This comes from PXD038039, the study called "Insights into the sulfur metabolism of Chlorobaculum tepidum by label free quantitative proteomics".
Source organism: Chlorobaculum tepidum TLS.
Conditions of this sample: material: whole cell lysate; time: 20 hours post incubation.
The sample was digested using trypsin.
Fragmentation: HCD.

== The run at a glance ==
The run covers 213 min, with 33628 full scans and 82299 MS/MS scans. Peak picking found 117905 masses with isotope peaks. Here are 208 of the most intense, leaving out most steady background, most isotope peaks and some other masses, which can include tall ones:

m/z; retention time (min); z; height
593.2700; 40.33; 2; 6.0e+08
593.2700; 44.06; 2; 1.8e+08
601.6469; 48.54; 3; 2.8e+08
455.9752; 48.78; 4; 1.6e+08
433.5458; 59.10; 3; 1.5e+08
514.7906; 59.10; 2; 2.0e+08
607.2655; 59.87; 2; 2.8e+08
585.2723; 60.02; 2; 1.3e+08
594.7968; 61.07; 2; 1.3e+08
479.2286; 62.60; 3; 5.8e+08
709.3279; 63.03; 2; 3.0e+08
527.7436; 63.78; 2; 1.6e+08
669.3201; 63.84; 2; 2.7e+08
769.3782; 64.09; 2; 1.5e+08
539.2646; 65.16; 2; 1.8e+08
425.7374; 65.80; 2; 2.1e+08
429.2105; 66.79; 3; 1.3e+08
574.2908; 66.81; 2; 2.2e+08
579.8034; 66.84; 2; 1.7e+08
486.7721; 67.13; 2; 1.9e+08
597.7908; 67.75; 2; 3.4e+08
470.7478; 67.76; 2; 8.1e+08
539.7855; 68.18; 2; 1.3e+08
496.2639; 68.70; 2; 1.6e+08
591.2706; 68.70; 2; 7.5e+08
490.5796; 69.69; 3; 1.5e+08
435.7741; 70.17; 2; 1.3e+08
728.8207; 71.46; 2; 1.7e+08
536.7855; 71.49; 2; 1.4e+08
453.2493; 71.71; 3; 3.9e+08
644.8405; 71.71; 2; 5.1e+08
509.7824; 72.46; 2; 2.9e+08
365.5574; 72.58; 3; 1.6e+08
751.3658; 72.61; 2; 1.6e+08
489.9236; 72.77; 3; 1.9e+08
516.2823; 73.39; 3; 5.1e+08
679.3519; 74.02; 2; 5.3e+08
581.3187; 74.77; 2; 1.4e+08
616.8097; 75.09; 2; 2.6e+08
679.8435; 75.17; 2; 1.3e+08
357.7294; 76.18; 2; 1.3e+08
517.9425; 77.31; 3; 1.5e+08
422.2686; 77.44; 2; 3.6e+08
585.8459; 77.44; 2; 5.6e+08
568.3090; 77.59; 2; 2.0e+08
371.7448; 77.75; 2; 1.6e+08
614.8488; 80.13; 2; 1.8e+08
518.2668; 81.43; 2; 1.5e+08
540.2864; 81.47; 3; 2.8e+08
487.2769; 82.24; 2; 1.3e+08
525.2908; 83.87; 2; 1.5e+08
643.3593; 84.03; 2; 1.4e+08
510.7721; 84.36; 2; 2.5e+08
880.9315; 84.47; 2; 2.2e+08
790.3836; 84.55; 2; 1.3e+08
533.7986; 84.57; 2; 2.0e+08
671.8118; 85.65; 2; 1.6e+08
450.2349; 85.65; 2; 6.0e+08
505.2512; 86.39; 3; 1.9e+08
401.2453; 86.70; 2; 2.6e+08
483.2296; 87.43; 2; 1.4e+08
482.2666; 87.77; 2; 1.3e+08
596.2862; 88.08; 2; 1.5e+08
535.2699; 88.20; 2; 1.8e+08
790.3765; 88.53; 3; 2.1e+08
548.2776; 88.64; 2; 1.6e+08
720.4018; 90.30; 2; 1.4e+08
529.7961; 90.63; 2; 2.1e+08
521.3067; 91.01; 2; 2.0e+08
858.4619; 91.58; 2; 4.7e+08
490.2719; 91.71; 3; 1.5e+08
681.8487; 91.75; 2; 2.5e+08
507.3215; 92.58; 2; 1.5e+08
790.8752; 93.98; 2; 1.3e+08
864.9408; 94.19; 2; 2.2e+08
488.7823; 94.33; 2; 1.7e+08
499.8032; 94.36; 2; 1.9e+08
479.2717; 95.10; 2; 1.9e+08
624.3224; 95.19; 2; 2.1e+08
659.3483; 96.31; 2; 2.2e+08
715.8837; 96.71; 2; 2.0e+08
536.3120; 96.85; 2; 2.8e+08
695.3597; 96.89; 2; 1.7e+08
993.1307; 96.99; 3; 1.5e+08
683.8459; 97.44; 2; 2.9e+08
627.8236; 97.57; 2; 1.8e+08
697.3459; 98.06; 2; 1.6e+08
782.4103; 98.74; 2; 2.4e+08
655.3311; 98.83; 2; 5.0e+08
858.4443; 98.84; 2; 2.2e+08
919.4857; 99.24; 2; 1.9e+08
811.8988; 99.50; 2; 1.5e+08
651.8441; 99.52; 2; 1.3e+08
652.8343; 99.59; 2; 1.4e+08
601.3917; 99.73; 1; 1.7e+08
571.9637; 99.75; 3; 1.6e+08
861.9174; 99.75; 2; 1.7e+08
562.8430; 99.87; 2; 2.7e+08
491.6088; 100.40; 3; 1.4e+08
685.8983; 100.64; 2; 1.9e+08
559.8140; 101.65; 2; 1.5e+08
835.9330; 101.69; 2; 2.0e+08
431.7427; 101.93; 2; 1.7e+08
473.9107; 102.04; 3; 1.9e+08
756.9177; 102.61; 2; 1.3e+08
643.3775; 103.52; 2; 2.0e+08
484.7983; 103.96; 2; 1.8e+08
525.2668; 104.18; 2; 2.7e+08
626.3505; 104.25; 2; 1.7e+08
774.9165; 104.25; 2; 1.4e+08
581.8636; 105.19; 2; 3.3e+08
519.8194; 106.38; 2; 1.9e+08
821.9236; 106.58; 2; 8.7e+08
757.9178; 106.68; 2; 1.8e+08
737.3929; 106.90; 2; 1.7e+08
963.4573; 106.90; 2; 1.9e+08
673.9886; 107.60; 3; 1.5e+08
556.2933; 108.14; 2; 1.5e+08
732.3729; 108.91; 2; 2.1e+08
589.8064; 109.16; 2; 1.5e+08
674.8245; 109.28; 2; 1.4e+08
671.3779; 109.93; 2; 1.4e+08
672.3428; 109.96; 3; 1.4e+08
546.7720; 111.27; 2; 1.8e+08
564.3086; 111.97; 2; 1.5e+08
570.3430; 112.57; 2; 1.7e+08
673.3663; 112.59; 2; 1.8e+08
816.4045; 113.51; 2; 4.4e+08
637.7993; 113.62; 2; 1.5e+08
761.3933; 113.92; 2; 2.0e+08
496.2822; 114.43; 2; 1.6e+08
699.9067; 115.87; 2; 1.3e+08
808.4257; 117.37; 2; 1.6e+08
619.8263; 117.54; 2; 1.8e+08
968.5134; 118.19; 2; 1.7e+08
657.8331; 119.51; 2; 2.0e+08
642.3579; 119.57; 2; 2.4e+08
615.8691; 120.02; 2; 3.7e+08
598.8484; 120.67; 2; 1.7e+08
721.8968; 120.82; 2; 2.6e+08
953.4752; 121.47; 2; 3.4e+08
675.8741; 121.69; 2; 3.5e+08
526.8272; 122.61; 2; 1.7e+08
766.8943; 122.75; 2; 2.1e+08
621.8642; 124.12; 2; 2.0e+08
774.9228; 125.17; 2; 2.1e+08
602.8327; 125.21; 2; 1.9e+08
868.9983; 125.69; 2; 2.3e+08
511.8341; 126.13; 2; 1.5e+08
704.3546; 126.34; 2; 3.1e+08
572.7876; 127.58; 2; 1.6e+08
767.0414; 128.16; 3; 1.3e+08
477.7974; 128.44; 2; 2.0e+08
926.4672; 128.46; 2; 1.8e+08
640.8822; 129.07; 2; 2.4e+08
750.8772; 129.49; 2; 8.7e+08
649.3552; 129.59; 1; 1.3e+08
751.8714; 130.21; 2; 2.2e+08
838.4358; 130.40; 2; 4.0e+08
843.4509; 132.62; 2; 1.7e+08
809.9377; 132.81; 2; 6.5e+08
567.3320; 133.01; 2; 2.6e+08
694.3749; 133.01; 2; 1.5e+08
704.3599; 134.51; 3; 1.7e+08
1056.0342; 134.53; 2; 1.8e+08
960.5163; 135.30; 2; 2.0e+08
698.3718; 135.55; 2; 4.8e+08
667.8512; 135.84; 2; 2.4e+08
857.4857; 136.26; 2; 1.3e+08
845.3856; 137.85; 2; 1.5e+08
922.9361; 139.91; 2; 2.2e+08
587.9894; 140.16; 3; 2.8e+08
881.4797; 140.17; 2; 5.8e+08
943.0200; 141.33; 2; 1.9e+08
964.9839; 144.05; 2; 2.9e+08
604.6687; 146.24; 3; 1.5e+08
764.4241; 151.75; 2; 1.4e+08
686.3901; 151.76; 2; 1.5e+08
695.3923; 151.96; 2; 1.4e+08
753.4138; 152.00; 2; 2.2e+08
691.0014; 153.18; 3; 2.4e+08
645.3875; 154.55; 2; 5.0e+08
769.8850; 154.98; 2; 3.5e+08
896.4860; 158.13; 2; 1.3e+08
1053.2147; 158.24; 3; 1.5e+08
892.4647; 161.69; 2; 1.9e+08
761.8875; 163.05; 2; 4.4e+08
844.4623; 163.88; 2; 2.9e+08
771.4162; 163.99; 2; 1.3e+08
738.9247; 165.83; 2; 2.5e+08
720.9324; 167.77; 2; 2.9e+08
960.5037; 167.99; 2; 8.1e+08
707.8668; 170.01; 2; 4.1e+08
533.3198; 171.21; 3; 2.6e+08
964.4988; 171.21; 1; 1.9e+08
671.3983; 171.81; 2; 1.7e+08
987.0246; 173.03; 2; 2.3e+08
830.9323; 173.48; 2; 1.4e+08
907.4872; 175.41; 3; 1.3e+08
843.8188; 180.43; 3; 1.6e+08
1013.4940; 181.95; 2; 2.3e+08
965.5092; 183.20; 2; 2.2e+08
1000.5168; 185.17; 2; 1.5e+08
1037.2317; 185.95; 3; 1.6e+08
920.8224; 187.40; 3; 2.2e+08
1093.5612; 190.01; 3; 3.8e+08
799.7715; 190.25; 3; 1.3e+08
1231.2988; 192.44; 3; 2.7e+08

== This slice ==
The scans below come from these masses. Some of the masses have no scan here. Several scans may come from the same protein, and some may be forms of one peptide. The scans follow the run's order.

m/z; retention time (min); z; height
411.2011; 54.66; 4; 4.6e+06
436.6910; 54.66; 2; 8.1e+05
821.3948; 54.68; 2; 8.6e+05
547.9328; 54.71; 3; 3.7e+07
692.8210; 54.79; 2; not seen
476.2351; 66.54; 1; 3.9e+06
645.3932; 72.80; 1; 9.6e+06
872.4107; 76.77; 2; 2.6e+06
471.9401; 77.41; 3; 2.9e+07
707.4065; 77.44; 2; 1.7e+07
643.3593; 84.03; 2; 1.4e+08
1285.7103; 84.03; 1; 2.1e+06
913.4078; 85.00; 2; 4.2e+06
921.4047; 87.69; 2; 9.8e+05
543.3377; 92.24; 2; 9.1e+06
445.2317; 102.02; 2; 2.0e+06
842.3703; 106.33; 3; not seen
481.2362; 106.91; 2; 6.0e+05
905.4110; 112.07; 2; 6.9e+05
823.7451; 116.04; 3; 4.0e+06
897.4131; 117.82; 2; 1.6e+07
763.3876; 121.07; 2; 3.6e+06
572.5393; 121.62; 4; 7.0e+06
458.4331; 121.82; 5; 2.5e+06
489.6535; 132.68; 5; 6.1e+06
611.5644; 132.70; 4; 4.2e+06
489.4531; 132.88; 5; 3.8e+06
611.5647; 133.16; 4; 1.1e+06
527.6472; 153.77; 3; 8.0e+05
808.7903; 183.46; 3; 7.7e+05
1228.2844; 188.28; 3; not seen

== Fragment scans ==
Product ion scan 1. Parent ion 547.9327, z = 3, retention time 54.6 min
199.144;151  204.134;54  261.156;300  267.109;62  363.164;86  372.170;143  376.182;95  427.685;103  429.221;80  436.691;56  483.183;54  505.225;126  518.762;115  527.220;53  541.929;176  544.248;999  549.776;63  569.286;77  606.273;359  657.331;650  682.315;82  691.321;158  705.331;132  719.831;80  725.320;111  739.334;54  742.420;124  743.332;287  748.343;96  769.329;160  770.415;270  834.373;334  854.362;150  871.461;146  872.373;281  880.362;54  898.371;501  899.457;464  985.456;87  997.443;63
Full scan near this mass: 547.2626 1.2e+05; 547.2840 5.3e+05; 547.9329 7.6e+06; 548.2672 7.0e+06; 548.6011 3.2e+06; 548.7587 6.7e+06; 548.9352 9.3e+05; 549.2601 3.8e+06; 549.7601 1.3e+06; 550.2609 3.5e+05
Peptide call: RTGNDLIEHTEDGGK - 0.99
From: UPF0033 domain-containing protein (CT0847, Q8KE43)
Labelled peaks: 544.25 -> b5 | 657.33 -> b6 | 899.46 -> b8 | 606.27 -> y6 | 261.16 -> y3 | 743.33 -> y7 | 872.37 -> y8 | 770.42 -> b7 | 541.93 -> prec-H2O+++ | 691.32 -> b12++ | 854.36 -> y8-H2O | 871.46 -> a8 | 372.17 -> y7++ | 505.23 -> y5 | 742.42 -> a7 | 518.76 -> b9++ | 725.32 -> y7-H2O | 427.69 -> y8-H2O++ | 748.34 -> b14++ | 376.18 -> y4 | 985.46 -> y9 | 363.16 -> y7-H2O++ | 682.32 -> b12-H2O++ | 719.83 -> b13++ | 429.22 -> b4 | 569.29 -> b10++ | 549.78 -> y10++ | 267.11 -> internal-EH | 436.69 -> y8++ | 739.33 -> b14-H2O++ | 483.18 -> internal-HTED | 204.13 -> y2 | 527.22 -> b5-NH3

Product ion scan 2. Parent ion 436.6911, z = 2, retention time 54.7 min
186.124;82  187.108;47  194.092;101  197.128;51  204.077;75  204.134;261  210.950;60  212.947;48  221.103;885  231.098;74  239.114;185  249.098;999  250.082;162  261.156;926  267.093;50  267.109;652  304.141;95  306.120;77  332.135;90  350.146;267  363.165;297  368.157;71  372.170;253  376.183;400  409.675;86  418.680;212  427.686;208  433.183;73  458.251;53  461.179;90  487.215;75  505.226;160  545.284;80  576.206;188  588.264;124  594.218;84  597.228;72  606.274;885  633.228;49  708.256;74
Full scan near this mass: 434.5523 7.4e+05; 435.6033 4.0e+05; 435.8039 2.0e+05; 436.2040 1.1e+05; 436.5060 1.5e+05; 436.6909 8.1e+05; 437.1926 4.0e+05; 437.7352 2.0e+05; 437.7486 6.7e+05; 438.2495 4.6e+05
Relative to scan 1, the neutral mass is about 769.41 Da lighter. Shared peaks include that scan's y2, y3, y4, y5, y6 and y7++.
Peptide call: EHTEDGGK - 0.99
From: UPF0033 domain-containing protein (CT0847, Q8KE43)
Labelled peaks: 261.16 -> y3 | 606.27 -> y6 | 267.11 -> b2 | 376.18 -> y4 | 363.17 -> y7-H2O++ | 350.15 -> b3-H2O | 204.13 -> y2 | 372.17 -> y7++ | 427.69 -> prec-H2O++ | 239.11 -> a2 | 505.23 -> y5 | 588.26 -> y6-H2O | 594.22 -> b5-H2O | 186.12 -> y2-H2O | 487.22 -> y5-H2O | 231.10 -> internal-TE | 708.26 -> b7-H2O | 368.16 -> b3 | 187.11 -> y2-NH3

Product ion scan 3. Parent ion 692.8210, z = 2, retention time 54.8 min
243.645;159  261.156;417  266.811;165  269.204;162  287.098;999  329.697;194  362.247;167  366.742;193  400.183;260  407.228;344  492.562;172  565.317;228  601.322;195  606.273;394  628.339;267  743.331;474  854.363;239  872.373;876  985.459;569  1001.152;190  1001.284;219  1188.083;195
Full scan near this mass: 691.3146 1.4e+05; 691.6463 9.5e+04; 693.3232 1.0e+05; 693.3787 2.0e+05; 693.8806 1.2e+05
Relative to scan 1, the neutral mass is about 257.15 Da lighter. The peaks in common include scan 1's y3, y6, y7, y8 and y9. Shifted by that mass: that scan's b5 to 287.10 (b3 here), b6 to 400.18 (b4 here).
Peptide call: GNDLIEHTEDGGK - 0.99
From: UPF0033 domain-containing protein (CT0847, Q8KE43)
Labelled peaks: 287.10 -> b3 | 872.37 -> y8 | 985.46 -> y9 | 743.33 -> y7 | 261.16 -> y3 | 606.27 -> y6 | 400.18 -> b4 | 854.36 -> y8-H2O

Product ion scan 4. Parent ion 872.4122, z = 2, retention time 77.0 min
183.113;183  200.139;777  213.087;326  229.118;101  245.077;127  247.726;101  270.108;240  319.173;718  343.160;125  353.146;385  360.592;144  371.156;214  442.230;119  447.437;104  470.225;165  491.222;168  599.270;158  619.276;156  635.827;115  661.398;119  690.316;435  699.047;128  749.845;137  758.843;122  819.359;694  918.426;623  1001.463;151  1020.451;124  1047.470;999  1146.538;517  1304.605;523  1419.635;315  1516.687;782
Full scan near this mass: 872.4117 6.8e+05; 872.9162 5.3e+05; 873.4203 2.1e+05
Peptide call: NLPDGTVEVEAQGDSGR - 0.99
From: Acylphosphatase (acyP, Q8KG42)
Labelled peaks: 1047.47 -> y10 | 1516.69 -> y15 | 200.14 -> a2 | 319.17 -> y3 | 819.36 -> y8 | 918.43 -> y9 | 1304.61 -> y13 | 1146.54 -> y11 | 690.32 -> y7 | 213.09 -> internal-PD | 1419.64 -> y14 | 270.11 -> internal-PDG | 371.16 -> internal-PDGT | 491.22 -> y5 | 470.23 -> internal-PDGTV | 599.27 -> internal-PDGTVE | 619.28 -> y6 | 749.85 -> y15-H2O++ | 758.84 -> y15++ | 229.12 -> internal-VE

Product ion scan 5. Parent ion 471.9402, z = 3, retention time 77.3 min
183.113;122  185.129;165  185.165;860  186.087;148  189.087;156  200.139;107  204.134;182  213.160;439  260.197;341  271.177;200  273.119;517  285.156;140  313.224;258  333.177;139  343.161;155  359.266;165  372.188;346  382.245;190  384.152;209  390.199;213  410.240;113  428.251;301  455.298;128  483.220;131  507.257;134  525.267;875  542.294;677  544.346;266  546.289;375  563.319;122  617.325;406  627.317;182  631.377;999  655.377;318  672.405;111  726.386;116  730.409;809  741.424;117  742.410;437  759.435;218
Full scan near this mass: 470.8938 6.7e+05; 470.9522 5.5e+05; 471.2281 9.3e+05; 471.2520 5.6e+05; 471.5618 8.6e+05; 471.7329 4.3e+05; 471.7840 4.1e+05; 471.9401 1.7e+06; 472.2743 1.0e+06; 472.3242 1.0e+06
Peptide call: KAIDNLQSGQVLK - 0.99
From: UPF0033 domain-containing protein (CT0847, Q8KE43)
Labelled peaks: 631.38 -> y6 | 525.27 -> b5-NH3 | 542.29 -> b5 | 273.12 -> internal-QSG | 742.41 -> y7-NH3 | 372.19 -> internal-SGQV | 260.20 -> y2 | 655.38 -> b6 | 428.25 -> b4 | 544.35 -> y5 | 313.22 -> b3 | 759.44 -> y7 | 185.13 -> internal-AI | 359.27 -> y3 | 343.16 -> internal-IDN | 186.09 -> internal-GQ | 285.16 -> internal-GQV | 183.11 -> b2-NH3 | 741.42 -> y7-H2O | 410.24 -> b4-H2O | 200.14 -> b2
Looks chimeric with: VILAGVGEGK, charge 2, m/z 471.78; its peaks: 204.13 -> y2 | 213.16 -> b2 | 333.18 -> y3 | 390.20 -> y4 | 546.29 -> y6 | 617.33 -> y7 | 730.41 -> y8

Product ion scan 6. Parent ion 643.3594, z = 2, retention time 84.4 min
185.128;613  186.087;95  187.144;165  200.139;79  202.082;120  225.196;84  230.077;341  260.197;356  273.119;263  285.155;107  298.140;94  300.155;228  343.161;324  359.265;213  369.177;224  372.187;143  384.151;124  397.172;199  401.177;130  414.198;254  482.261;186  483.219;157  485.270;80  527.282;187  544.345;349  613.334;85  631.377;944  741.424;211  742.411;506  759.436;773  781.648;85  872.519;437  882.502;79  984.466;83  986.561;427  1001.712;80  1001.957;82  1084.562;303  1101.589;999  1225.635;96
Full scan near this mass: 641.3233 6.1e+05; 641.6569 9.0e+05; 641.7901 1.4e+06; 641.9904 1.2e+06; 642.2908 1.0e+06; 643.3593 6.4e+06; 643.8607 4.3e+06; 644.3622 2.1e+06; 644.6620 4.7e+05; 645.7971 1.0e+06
Against scan 5, this peptide measures about 128.09 Da lighter. Shared peaks include that scan's y2, y3, y5, y6 and y7. Moved by the same mass: scan 5's b3 to 185.13 (b2 here), b4 to 300.16 (b3 here), b5 to 414.20 (b4 here), b6 to 527.28 (b5 here).
Peptide call: AIDNLQSGQVLK - 0.99
From: UPF0033 domain-containing protein (CT0847, Q8KE43)
Labelled peaks: 1101.59 -> y10 | 631.38 -> y6 | 759.44 -> y7 | 185.13 -> b2 | 742.41 -> y7-NH3 | 872.52 -> y8 | 986.56 -> y9 | 260.20 -> y2 | 544.35 -> y5 | 230.08 -> internal-DN | 343.16 -> internal-IDN | 1084.56 -> y10-NH3 | 273.12 -> internal-QSG | 414.20 -> b4 | 300.16 -> b3 | 359.27 -> y3 | 741.42 -> y7-H2O | 397.17 -> b4-NH3 | 527.28 -> b5 | 372.19 -> internal-SGQV | 401.18 -> internal-QSGQ | 202.08 -> internal-DN-CO | 285.16 -> internal-GQV | 186.09 -> internal-GQ | 485.27 -> y9-NH3++

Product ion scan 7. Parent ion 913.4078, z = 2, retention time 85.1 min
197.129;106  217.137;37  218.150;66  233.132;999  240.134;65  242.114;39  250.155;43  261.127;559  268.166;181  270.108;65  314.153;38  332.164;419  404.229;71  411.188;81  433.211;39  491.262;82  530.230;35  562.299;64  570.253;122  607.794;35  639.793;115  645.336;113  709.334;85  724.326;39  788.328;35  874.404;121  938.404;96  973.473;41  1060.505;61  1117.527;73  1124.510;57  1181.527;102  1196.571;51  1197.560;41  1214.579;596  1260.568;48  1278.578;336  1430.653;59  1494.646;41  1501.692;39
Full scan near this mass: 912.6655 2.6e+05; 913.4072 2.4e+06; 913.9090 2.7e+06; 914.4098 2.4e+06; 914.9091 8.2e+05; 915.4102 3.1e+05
Peptide call: M[Oxidation]IATDPGSVNDM[Oxidation]ASWAK - 0.99
From: UPF0033 domain-containing protein (CT0847, Q8KE43)
Labelled peaks: 233.13 -> a2 | 1214.58 -> y12-CH4SO | 261.13 -> b2 | 332.16 -> b3 | 1278.58 -> y12 | 268.17 -> b3-CH4SO | 570.25 -> internal-PGSVND | 874.40 -> y8-CH4SO | 639.79 -> y12++ | 645.34 -> y6-CH4SO | 197.13 -> b2-CH4SO | 1181.53 -> y11 | 938.40 -> y8 | 709.33 -> y6 | 491.26 -> y4 | 1117.53 -> y11-CH4SO | 404.23 -> y3 | 218.15 -> y2 | 270.11 -> internal-DPG | 562.30 -> y5 | 1060.51 -> y10-CH4SO | 1430.65 -> y14-CH4SO | 1124.51 -> y10 | 1260.57 -> y12-H2O | 973.47 -> y9-CH4SO | 1494.65 -> y14 | 433.21 -> b4 | 1501.69 -> y15-CH4SO | 242.11 -> internal-PGS | 314.15 -> b3-H2O | 607.79 -> y12-CH4SO++ | 530.23 -> b5-H2O

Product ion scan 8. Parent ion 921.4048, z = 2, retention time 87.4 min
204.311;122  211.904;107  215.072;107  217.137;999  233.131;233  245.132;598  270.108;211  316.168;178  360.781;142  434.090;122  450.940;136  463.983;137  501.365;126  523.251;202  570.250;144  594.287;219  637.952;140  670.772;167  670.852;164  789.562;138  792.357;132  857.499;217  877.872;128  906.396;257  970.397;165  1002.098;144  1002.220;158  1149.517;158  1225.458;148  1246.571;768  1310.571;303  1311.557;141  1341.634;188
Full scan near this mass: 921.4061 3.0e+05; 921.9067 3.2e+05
Peptide call: MIATDPGSVNDM[Oxidation]ASW[Dioxidation]AK - 0.35
From: UPF0033 domain-containing protein (CT0847, Q8KE43), if the peptide is right
Labelled peaks: 217.14 -> a2 | 1246.57 -> y12-CH4SO | 245.13 -> b2 | 1310.57 -> y12 | 906.40 -> y8-CH4SO | 594.29 -> y5 | 270.11 -> internal-DPG | 523.25 -> y4 | 316.17 -> b3 | 970.40 -> y8 | 1149.52 -> y11-CH4SO | 570.25 -> internal-PGSVND | 792.36 -> y7-CH4SO

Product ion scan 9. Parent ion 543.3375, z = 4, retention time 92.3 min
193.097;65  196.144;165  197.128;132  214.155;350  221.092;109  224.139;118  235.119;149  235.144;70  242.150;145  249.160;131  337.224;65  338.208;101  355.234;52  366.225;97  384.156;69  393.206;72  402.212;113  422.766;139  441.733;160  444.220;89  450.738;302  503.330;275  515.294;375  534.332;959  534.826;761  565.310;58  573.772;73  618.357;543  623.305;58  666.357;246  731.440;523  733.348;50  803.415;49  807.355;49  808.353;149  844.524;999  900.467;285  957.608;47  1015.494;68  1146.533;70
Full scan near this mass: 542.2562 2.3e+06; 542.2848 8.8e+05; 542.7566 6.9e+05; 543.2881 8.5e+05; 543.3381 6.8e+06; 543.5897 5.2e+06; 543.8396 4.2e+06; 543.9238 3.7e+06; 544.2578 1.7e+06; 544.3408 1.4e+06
Peptide call: unidentified

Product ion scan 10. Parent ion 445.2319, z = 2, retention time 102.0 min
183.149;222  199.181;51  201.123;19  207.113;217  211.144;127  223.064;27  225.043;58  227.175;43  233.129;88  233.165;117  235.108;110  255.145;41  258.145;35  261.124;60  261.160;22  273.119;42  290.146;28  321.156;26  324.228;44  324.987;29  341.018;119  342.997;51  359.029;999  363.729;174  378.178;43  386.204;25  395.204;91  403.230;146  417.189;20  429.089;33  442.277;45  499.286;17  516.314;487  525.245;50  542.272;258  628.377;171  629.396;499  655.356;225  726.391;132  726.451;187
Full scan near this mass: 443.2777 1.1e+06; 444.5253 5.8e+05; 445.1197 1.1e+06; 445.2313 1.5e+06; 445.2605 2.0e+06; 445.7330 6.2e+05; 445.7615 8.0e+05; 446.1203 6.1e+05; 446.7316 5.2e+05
Peptide call: YAIFGYR - 0.99
From: PucC protein (pucC, Q8KCI0)
Labelled peaks: 542.27 -> y4 | 655.36 -> y5 | 207.11 -> a2 | 726.39 -> y6 | 235.11 -> b2 | 395.20 -> y3 | 525.25 -> y4-NH3 | 378.18 -> y3-NH3 | 321.16 -> y2-NH3
Looks chimeric with: YPLLIDR, charge 2, m/z 445.26; its peaks: 261.12 -> b2 | 290.15 -> y2 | 403.23 -> y3 | 516.31 -> y4 | 629.40 -> y5 | 726.45 -> y6

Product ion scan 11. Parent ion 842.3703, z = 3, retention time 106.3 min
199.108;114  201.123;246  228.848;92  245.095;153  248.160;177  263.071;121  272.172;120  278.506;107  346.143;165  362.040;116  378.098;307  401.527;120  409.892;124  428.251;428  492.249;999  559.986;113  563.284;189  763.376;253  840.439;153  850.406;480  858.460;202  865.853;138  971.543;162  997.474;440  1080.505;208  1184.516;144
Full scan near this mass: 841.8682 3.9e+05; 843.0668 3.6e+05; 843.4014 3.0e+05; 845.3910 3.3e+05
Peptide call: no reliable match

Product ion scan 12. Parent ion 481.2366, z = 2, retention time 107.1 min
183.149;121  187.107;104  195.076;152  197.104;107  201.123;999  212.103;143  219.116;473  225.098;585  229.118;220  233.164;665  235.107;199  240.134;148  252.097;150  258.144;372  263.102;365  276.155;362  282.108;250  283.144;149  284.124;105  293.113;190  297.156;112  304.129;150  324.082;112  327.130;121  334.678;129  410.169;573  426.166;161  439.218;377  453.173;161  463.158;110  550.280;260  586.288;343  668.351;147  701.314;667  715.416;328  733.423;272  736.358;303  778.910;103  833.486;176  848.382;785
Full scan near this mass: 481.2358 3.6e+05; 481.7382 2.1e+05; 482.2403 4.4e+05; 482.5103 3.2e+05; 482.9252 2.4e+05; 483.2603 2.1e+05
Peptide call: IFDFYEK - 0.99
From: A/G-specific adenine glycosylase, putative (CT1162, Q8KD92)
Labelled peaks: 848.38 -> y6 | 701.31 -> y5 | 233.16 -> a2 | 410.17 -> internal-FDF | 439.22 -> y3 | 258.14 -> y2-H2O | 276.16 -> y2 | 586.29 -> y4 | 426.17 -> internal-DFY

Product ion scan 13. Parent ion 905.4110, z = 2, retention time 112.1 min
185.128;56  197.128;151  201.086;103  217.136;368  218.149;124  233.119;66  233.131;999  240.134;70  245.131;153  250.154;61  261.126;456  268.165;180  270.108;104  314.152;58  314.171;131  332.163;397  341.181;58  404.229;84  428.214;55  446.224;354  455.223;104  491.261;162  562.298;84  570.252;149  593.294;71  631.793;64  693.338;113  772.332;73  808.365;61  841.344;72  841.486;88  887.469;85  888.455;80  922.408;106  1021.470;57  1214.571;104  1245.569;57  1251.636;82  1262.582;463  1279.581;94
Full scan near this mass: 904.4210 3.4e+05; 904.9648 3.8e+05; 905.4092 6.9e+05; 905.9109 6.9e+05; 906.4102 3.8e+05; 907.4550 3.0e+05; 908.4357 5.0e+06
Against scan 7, the neutral mass is about 15.99 Da lighter. The peaks in common include that scan's b2, b3, y2, y3, y4 and y5. Moved by the same mass, divided by the ion's charge: scan 7's y6 to 693.34, y8 to 922.41, y12 to 1262.58, y12++ to 631.79.
Peptide call: M[Oxidation]IATDPGSVNDMASWAK - 0.99
From: UPF0033 domain-containing protein (CT0847, Q8KE43)
Labelled peaks: 233.13 -> a2 | 1262.58 -> y12 | 261.13 -> b2 | 332.16 -> b3 | 268.17 -> b3-CH4SO | 491.26 -> y4 | 197.13 -> b2-CH4SO | 570.25 -> internal-PGSVND | 218.15 -> y2 | 693.34 -> y6 | 922.41 -> y8 | 455.22 -> internal-PGSVN | 270.11 -> internal-DPG | 404.23 -> y3 | 562.30 -> y5 | 631.79 -> y12++ | 808.37 -> y7 | 341.18 -> internal-PGSV | 314.15 -> b3-H2O | 1021.47 -> y9 | 185.13 -> internal-IA

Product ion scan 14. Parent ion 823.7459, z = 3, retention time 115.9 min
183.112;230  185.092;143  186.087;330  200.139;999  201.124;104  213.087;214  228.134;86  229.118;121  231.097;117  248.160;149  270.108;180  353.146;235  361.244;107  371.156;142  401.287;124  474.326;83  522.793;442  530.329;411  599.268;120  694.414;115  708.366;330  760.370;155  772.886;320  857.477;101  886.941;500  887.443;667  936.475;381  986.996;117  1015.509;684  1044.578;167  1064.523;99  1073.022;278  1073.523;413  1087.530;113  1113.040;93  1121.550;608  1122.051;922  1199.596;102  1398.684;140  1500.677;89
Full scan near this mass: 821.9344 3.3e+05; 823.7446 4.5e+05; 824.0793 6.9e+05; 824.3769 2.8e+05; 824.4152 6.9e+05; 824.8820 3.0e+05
Peptide call: NLPDGTVEVEAQGDSGRVDELIR - 0.99
From: Acylphosphatase (acyP, Q8KG42)
Labelled peaks: 200.14 -> a2 | 1122.05 -> y21++ iso1 | 1015.51 -> y19++ | 887.44 -> y16++ iso1 | 1121.55 -> y21++ | 886.94 -> y16++ | 522.79 -> y9++ | 1073.52 -> y20++ iso1 | 530.33 -> y4 | 936.48 -> y17++ | 708.37 -> y13++ | 772.89 -> y14++ | 1073.02 -> y20++ | 183.11 -> internal-TV-H2O | 213.09 -> internal-PD | 270.11 -> internal-PDG | 1044.58 -> y9 | 185.09 -> internal-PD-CO | 371.16 -> internal-PDGT | 1398.68 -> y13-NH3 | 401.29 -> y3 | 229.12 -> internal-VE | 599.27 -> internal-PDGTVE | 987.00 -> y18++ | 201.12 -> internal-TV | 1199.60 -> y11-NH3 | 1113.04 -> y21-NH3++ | 228.13 -> b2
Looks chimeric with: GQLDM[Oxidation]DDYGYILTK, charge 2, m/z 824.38; its peaks: 186.09 -> b2 | 248.16 -> y2 | 361.24 -> y3 | 474.33 -> y4 | 694.41 -> y6 | 857.48 -> y7 | 1087.53 -> y9

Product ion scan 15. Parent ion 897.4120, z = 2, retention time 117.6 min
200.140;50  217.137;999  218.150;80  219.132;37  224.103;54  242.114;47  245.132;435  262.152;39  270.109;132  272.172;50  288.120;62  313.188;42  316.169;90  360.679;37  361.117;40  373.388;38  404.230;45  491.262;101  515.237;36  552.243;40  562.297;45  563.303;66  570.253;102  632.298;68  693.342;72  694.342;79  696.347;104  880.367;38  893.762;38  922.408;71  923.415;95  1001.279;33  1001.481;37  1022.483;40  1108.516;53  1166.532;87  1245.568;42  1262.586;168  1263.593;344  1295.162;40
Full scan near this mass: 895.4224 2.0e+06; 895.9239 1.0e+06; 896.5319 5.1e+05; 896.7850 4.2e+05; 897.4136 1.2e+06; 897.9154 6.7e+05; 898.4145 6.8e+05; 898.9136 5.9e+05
Against scan 13, this peptide measures about 16.00 Da lighter. Recurring here: scan 13's y2, y3, y4, y5, y6, y8 and y12. Moved by the same mass: scan 13's b2 to 245.13, b3 to 316.17.
Peptide call: MIATDPGSVNDMASWAK - 0.99
From: UPF0033 domain-containing protein (CT0847, Q8KE43)
Labelled peaks: 217.14 -> a2 | 245.13 -> b2 | 1262.59 -> y12 | 270.11 -> internal-DPG | 570.25 -> internal-PGSVND | 491.26 -> y4 | 316.17 -> b3 | 218.15 -> y2 | 693.34 -> y6 | 922.41 -> y8 | 288.12 -> internal-ATD | 224.10 -> internal-PGS-H2O | 1108.52 -> y10 | 200.14 -> y2-H2O | 242.11 -> internal-PGS | 404.23 -> y3 | 562.30 -> y5 | 1245.57 -> y12-NH3 | 361.12 -> internal-NDM

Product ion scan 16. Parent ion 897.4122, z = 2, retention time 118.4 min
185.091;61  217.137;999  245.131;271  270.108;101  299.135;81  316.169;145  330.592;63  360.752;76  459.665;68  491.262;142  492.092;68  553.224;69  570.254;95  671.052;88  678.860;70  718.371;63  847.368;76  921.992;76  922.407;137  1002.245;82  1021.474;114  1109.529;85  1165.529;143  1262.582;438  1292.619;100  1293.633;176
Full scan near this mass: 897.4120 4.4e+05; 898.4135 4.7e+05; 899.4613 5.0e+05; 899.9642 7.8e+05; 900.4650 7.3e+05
The same precursor as scan 15. Recurring here: scan 15's b2, b3, y4, y8 and y12.
Peptide call: MIATDPGSVNDMASWAK - 0.90
From: UPF0033 domain-containing protein (CT0847, Q8KE43)
Labelled peaks: 217.14 -> a2 | 1262.58 -> y12 | 245.13 -> b2 | 316.17 -> b3 | 1165.53 -> y11 | 491.26 -> y4 | 922.41 -> y8 | 1021.47 -> y9 | 270.11 -> internal-DPG | 570.25 -> internal-PGSVND

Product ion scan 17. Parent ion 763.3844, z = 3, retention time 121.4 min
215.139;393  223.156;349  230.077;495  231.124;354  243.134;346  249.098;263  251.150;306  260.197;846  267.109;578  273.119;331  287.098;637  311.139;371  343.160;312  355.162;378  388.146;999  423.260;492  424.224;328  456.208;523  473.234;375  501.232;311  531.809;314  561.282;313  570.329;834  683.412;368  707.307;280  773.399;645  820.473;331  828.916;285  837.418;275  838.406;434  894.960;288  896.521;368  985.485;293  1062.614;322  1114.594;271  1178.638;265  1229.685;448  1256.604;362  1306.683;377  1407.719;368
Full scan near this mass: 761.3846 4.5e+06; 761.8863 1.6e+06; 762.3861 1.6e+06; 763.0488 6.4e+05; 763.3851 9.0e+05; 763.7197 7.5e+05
Peptide call: TGNDLIEHTEDGGKHIFYIK at M+1 - 0.99
From: UPF0033 domain-containing protein (CT0847, Q8KE43)
Labelled peaks: 388.15 -> b4 | 260.20 -> y2 | 570.33 -> y4 | 287.10 -> internal-GND | 230.08 -> internal-DGG | 423.26 -> y3 | 1306.68 -> y11 | 473.23 -> a5 | 683.41 -> y5 | 1407.72 -> y12 | 273.12 -> b3 | 820.47 -> y6 | 424.22 -> internal-IFY | 1062.61 -> y9 | 531.81 -> y9++ | 561.28 -> internal-HIFY | 343.16 -> internal-NDL | 501.23 -> b5 | 837.42 -> y14++

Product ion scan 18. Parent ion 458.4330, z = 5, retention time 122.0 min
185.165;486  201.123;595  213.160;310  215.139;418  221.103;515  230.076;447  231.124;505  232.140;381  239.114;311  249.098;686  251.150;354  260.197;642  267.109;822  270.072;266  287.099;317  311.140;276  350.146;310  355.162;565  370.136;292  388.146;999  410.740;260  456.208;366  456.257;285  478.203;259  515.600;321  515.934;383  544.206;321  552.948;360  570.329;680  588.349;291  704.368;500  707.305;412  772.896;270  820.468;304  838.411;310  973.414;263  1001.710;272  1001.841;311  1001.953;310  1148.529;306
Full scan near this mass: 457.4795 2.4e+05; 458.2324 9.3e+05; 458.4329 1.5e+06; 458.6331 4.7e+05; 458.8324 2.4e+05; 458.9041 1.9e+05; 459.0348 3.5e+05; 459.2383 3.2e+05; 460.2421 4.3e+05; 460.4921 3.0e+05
Peptide call: TGNDLIEHTEDGGKHIFYIK at M+1 - 0.90
From: UPF0033 domain-containing protein (CT0847, Q8KE43)
Labelled peaks: 388.15 -> b4 | 570.33 -> y4 | 260.20 -> y2 | 704.37 -> y12++ | 230.08 -> internal-DGG | 515.93 -> y13+++ iso1 | 515.60 -> y13+++ | 287.10 -> internal-GND | 820.47 -> y6 | 370.14 -> b4-H2O | 772.90 -> y13++ | 410.74 -> y6++

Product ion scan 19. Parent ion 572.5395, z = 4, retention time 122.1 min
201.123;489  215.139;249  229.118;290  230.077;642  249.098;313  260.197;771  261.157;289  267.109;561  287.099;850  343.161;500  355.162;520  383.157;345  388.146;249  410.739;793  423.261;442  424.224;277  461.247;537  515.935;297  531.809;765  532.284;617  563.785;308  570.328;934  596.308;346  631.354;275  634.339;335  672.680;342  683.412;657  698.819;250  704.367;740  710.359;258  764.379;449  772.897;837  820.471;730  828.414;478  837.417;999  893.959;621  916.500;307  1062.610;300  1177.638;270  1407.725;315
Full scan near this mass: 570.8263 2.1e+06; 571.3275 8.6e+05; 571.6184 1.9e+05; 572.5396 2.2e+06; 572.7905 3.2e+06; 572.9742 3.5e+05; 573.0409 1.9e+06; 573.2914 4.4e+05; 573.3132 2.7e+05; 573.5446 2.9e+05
Peptide call: TGNDLIEHTEDGGKHIFYIK - 0.99
From: UPF0033 domain-containing protein (CT0847, Q8KE43)
Labelled peaks: 837.42 -> y14++ | 570.33 -> y4 | 287.10 -> internal-GND | 772.90 -> y13++ | 410.74 -> y6++ | 260.20 -> y2 | 531.81 -> y9++ | 704.37 -> y12++ | 820.47 -> y6 | 683.41 -> y5 | 230.08 -> internal-ND | 893.96 -> y15++ | 267.11 -> internal-EH | 343.16 -> internal-NDL | 201.12 -> internal-DL-CO | 828.41 -> y14-H2O++ | 764.38 -> y13-NH3++ | 423.26 -> y3 | 596.31 -> y15+++ | 1407.73 -> y12 | 249.10 -> internal-EH-H2O | 1062.61 -> y9 | 229.12 -> internal-DL | 261.16 -> internal-IF | 424.22 -> internal-IFY | 1177.64 -> y10 | 710.36 -> y18+++ | 388.15 -> b4

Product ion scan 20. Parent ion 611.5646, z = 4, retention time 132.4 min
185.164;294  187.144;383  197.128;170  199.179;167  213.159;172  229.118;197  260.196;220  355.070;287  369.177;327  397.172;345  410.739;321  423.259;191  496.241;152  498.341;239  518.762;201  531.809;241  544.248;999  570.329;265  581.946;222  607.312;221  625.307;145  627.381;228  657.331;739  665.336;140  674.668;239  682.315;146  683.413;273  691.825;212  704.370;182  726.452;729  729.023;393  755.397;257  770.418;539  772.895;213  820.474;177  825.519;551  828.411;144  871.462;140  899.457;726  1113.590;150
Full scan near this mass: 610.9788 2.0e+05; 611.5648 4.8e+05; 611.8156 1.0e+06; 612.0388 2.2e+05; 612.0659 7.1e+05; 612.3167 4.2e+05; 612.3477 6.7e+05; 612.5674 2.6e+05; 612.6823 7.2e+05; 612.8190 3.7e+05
Relative to scan 19, the neutral mass is about 156.10 Da heavier. The peaks in common include that scan's y3, y4, y5, y6, y6++, y9++, y12++ and y13++. Shifted by that mass: that scan's b4 to 544.25 (b5 here).
Peptide call: RTGNDLIEHTEDGGKHIFYIK - 0.99
From: UPF0033 domain-containing protein (CT0847, Q8KE43)
Labelled peaks: 544.25 -> b5 | 657.33 -> b6 | 899.46 -> b8 | 770.42 -> b7 | 410.74 -> y6++ | 683.41 -> y5 | 570.33 -> y4 | 531.81 -> y9++ | 607.31 -> prec-NH3++++ | 260.20 -> y2 | 772.90 -> y13++ | 518.76 -> b9++ | 229.12 -> internal-DL | 423.26 -> y3 | 704.37 -> y12++ | 820.47 -> y6 | 682.32 -> b12-H2O++ | 625.31 -> b17+++ | 828.41 -> y14-H2O++ | 871.46 -> a8

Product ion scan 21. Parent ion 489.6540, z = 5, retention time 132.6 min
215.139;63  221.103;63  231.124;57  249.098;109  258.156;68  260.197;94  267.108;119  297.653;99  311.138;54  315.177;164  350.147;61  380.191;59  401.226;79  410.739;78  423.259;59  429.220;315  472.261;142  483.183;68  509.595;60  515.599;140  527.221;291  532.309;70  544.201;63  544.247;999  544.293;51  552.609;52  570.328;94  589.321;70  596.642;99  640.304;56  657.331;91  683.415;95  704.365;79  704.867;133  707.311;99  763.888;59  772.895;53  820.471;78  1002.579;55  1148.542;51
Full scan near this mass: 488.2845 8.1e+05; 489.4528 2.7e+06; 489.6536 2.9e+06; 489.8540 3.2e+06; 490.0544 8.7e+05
Peptide call: RTGNDLIEHTEDGGKHIFYIK at M+1 - 0.99
From: UPF0033 domain-containing protein (CT0847, Q8KE43)
Labelled peaks: 544.25 -> b5 | 429.22 -> b4 | 527.22 -> b5-NH3 | 315.18 -> b3 | 515.60 -> y13+++ | 704.87 -> y12++ iso1 | 267.11 -> internal-EH | 249.10 -> internal-EH-H2O | 683.42 -> y5 | 260.20 -> y2 | 570.33 -> y4 | 657.33 -> b6 | 401.23 -> a4 | 704.37 -> y12++ | 410.74 -> y6++ | 820.47 -> y6 | 589.32 -> y10++ | 483.18 -> internal-HTED | 258.16 -> b2 | 763.89 -> y13-H2O++ | 423.26 -> y3 | 380.19 -> internal-IEH | 640.30 -> b6-NH3 | 311.14 -> internal-FY | 772.90 -> y13++

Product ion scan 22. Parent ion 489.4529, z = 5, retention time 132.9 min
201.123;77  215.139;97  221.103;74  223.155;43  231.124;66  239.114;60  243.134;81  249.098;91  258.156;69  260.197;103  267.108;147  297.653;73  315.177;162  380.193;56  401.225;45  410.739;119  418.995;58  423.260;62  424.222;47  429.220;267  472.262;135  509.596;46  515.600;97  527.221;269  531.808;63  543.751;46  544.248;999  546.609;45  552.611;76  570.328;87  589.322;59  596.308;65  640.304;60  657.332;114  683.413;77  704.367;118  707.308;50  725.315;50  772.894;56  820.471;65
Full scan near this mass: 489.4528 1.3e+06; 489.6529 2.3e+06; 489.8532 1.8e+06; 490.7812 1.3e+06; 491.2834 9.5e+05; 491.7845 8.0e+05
Same neutral mass as scan 20, at another charge. Recurring here: scan 20's y3, y4, y5, y6, y6++, y9++, y12++ and y13++.
Peptide call: RTGNDLIEHTEDGGKHIFYIK - 0.99
From: UPF0033 domain-containing protein (CT0847, Q8KE43)
Labelled peaks: 544.25 -> b5 | 527.22 -> b5-NH3 | 429.22 -> b4 | 315.18 -> b3 | 267.11 -> internal-EH | 410.74 -> y6++ | 704.37 -> y12++ | 657.33 -> b6 | 260.20 -> y2 | 515.60 -> y13+++ | 215.14 -> internal-IE-CO | 249.10 -> internal-EH-H2O | 570.33 -> y4 | 243.13 -> internal-IE | 683.41 -> y5 | 221.10 -> internal-HT-H2O | 258.16 -> b2 | 596.31 -> y15+++ | 820.47 -> y6 | 531.81 -> y9++ | 423.26 -> y3 | 640.30 -> b6-NH3 | 239.11 -> internal-HT | 589.32 -> y10++ | 772.89 -> y13++ | 380.19 -> internal-IEH | 424.22 -> internal-IFY | 401.23 -> a4

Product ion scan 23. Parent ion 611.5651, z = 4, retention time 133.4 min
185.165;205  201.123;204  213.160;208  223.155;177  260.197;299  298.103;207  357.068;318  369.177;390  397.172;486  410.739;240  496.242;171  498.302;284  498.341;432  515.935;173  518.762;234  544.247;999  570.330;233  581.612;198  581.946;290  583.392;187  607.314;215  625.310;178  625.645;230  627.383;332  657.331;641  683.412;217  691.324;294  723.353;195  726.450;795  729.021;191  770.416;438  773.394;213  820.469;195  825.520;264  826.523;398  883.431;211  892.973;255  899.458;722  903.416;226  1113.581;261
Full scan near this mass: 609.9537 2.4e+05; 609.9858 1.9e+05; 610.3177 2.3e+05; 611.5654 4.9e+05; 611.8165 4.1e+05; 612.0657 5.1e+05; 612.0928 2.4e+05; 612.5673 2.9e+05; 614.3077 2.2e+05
The same precursor as scan 20. Recurring here: scan 20's b8, b9++, b17+++, y2, y4, y5, y6 and y6++.
Peptide call: RTGNDLIEHTEDGGKHIFYIK - 0.99
From: UPF0033 domain-containing protein (CT0847, Q8KE43)
Labelled peaks: 544.25 -> b5 | 899.46 -> b8 | 657.33 -> b6 | 770.42 -> b7 | 260.20 -> y2 | 691.32 -> b12++ | 410.74 -> y6++ | 518.76 -> b9++ | 570.33 -> y4 | 625.65 -> b17+++ iso1 | 683.41 -> y5 | 607.31 -> prec-NH3++++ | 820.47 -> y6 | 625.31 -> b17+++

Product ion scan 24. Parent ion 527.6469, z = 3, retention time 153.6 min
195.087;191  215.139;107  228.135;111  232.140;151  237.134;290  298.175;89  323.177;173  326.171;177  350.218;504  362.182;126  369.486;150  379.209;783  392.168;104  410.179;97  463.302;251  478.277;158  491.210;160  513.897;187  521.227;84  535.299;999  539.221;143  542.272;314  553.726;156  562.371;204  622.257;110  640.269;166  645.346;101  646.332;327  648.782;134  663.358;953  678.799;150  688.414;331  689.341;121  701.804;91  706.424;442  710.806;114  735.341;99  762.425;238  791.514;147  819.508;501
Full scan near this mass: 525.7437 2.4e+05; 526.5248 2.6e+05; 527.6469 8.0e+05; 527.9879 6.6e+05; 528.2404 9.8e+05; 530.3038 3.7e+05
Peptide call: VHIIVSGLVQGVGFR - 0.99
From: Acylphosphatase (acyP, Q8KG42)
Labelled peaks: 535.30 -> y5 | 663.36 -> y6 | 379.21 -> y3 | 350.22 -> b3 | 819.51 -> b8 | 706.42 -> b7 | 688.41 -> b7-H2O | 646.33 -> y6-NH3 | 237.13 -> b2 | 463.30 -> b4 | 762.43 -> y7 | 562.37 -> b5 | 478.28 -> y4 | 791.51 -> a8 | 362.18 -> y3-NH3 | 228.14 -> internal-VQ

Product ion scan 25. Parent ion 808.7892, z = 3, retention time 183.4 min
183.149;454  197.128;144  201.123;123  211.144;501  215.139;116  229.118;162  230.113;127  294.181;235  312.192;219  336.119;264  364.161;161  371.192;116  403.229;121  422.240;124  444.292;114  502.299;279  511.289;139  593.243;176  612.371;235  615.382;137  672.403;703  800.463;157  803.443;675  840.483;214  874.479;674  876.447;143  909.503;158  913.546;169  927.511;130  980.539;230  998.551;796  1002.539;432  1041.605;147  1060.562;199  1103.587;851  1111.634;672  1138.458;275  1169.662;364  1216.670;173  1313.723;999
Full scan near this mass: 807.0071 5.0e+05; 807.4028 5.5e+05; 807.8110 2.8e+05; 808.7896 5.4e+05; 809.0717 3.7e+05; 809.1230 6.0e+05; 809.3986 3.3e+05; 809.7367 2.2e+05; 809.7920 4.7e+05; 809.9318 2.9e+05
Peptide call: KLQEILDSAIPLTQAMGIVVER - 0.99
From: Thioesterase putative domain-containing protein (CT0459, Q8KF72)
Labelled peaks: 1313.72 -> y12 | 1103.59 -> y10 | 998.55 -> b9 | 672.40 -> y6 | 803.44 -> y7 | 874.48 -> y8 | 1111.63 -> b10 | 211.14 -> internal-IP | 183.15 -> internal-IP-CO | 1002.54 -> y9 | 502.30 -> y4 | 294.18 -> internal-PLT-H2O | 612.37 -> b5 | 980.54 -> b9-H2O | 312.19 -> internal-PLT | 840.48 -> b7 | 1216.67 -> y11 | 229.12 -> internal-LD | 909.50 -> b8-H2O | 197.13 -> internal-LT-H2O | 511.29 -> internal-PLTQA | 615.38 -> y5 | 927.51 -> b8 | 230.11 -> internal-TQ | 201.12 -> internal-LD-CO | 403.23 -> y3 | 215.14 -> internal-LT | 371.19 -> internal-LQE
Looks chimeric with: YKDLQDIIAILGMDELSDEDK, charge 3, m/z 808.73; its peaks: 593.24 -> y5 | 876.45 -> b7 | 1060.56 -> b9 | 1138.46 -> y10

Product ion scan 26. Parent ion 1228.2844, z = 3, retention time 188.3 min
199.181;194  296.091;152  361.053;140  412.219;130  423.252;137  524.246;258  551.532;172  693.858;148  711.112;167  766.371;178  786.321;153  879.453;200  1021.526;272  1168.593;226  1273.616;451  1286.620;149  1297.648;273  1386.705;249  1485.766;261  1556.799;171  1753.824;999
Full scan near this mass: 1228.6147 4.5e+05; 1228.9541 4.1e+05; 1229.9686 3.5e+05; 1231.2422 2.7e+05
Peptide call: GNAEYLRPVTGDIVATGTLPTEEEFAALIESFDR at M+1 - 0.90
From: Thioesterase putative domain-containing protein (CT0459, Q8KF72)
Labelled peaks: 1753.82 -> y15 | 1273.62 -> b12 | 1297.65 -> y11 | 1021.53 -> y9 | 1485.77 -> b14 | 524.25 -> y4 | 1386.71 -> b13 | 1168.59 -> y10 | 879.45 -> y7 | 766.37 -> y6 | 1556.80 -> b15 | 693.86 -> b13++

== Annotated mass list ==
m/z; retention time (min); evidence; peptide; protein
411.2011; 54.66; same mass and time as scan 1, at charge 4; RTGNDLIEHTEDGGK; UPF0033 domain-containing protein (Q8KE43)
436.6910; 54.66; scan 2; EHTEDGGK; UPF0033 domain-containing protein (Q8KE43)
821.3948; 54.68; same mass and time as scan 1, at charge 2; RTGNDLIEHTEDGGK; UPF0033 domain-containing protein (Q8KE43)
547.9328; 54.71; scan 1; RTGNDLIEHTEDGGK; UPF0033 domain-containing protein (Q8KE43)
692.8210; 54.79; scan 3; GNDLIEHTEDGGK; UPF0033 domain-containing protein (Q8KE43)
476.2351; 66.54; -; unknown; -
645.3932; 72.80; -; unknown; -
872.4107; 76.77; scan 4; NLPDGTVEVEAQGDSGR; acyP
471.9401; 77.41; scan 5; KAIDNLQSGQVLK; UPF0033 domain-containing protein (Q8KE43)
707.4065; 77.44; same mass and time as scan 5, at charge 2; KAIDNLQSGQVLK; UPF0033 domain-containing protein (Q8KE43)
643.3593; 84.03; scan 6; AIDNLQSGQVLK; UPF0033 domain-containing protein (Q8KE43)
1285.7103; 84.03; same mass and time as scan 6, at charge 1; AIDNLQSGQVLK; UPF0033 domain-containing protein (Q8KE43)
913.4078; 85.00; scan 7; M[Oxidation]IATDPGSVNDM[Oxidation]ASWAK; UPF0033 domain-containing protein (Q8KE43)
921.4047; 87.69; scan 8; MIATDPGSVNDM[Oxidation]ASW[Dioxidation]AK (only a guess); UPF0033 domain-containing protein (Q8KE43), if the peptide is right
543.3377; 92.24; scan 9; unknown; -
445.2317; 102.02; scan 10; YAIFGYR; pucC
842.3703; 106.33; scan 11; unknown; -
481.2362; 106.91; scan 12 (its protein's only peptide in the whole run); IFDFYEK; A/G-specific adenine glycosylase, putative (Q8KD92) (rests on one peptide)
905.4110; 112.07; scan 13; M[Oxidation]IATDPGSVNDMASWAK; UPF0033 domain-containing protein (Q8KE43)
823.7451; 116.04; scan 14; NLPDGTVEVEAQGDSGRVDELIR; acyP
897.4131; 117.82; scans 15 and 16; MIATDPGSVNDMASWAK; UPF0033 domain-containing protein (Q8KE43)
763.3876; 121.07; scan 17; TGNDLIEHTEDGGKHIFYIK at M+1; UPF0033 domain-containing protein (Q8KE43)
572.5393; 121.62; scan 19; TGNDLIEHTEDGGKHIFYIK; UPF0033 domain-containing protein (Q8KE43)
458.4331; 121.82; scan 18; TGNDLIEHTEDGGKHIFYIK at M+1; UPF0033 domain-containing protein (Q8KE43)
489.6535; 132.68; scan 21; RTGNDLIEHTEDGGKHIFYIK at M+1; UPF0033 domain-containing protein (Q8KE43)
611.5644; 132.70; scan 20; RTGNDLIEHTEDGGKHIFYIK; UPF0033 domain-containing protein (Q8KE43)
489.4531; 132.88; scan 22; RTGNDLIEHTEDGGKHIFYIK; UPF0033 domain-containing protein (Q8KE43)
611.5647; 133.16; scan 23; RTGNDLIEHTEDGGKHIFYIK; UPF0033 domain-containing protein (Q8KE43)
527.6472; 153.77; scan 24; VHIIVSGLVQGVGFR; acyP
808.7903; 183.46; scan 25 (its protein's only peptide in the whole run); KLQEILDSAIPLTQAMGIVVER; Thioesterase putative domain-containing protein (Q8KF72) (rests on one peptide)
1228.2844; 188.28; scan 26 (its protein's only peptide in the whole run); GNAEYLRPVTGDIVATGTLPTEEEFAALIESFDR at M+1; Thioesterase putative domain-containing protein (Q8KF72) (rests on one peptide)

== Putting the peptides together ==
- Scans 1, 2, 3, 5, 6, 7, 13, 15, 16, 17, 18, 19, 20, 21, 22 and 23: 8 peptides of UPF0033 domain-containing protein (CT0847, Q8KE43). These scans cover residues 26-76 of its 78 residues. Scan 8 may belong here too.
- Scans 4, 14 and 24: 3 peptides of Acylphosphatase (acyP, Q8KG42). These scans cover residues 6-20 and 38-60 of its 92 residues.
- Scans 25 and 26: 2 peptides of Thioesterase putative domain-containing protein (CT0459, Q8KF72). These scans cover residues 4-25 and 82-115 of its 145 residues.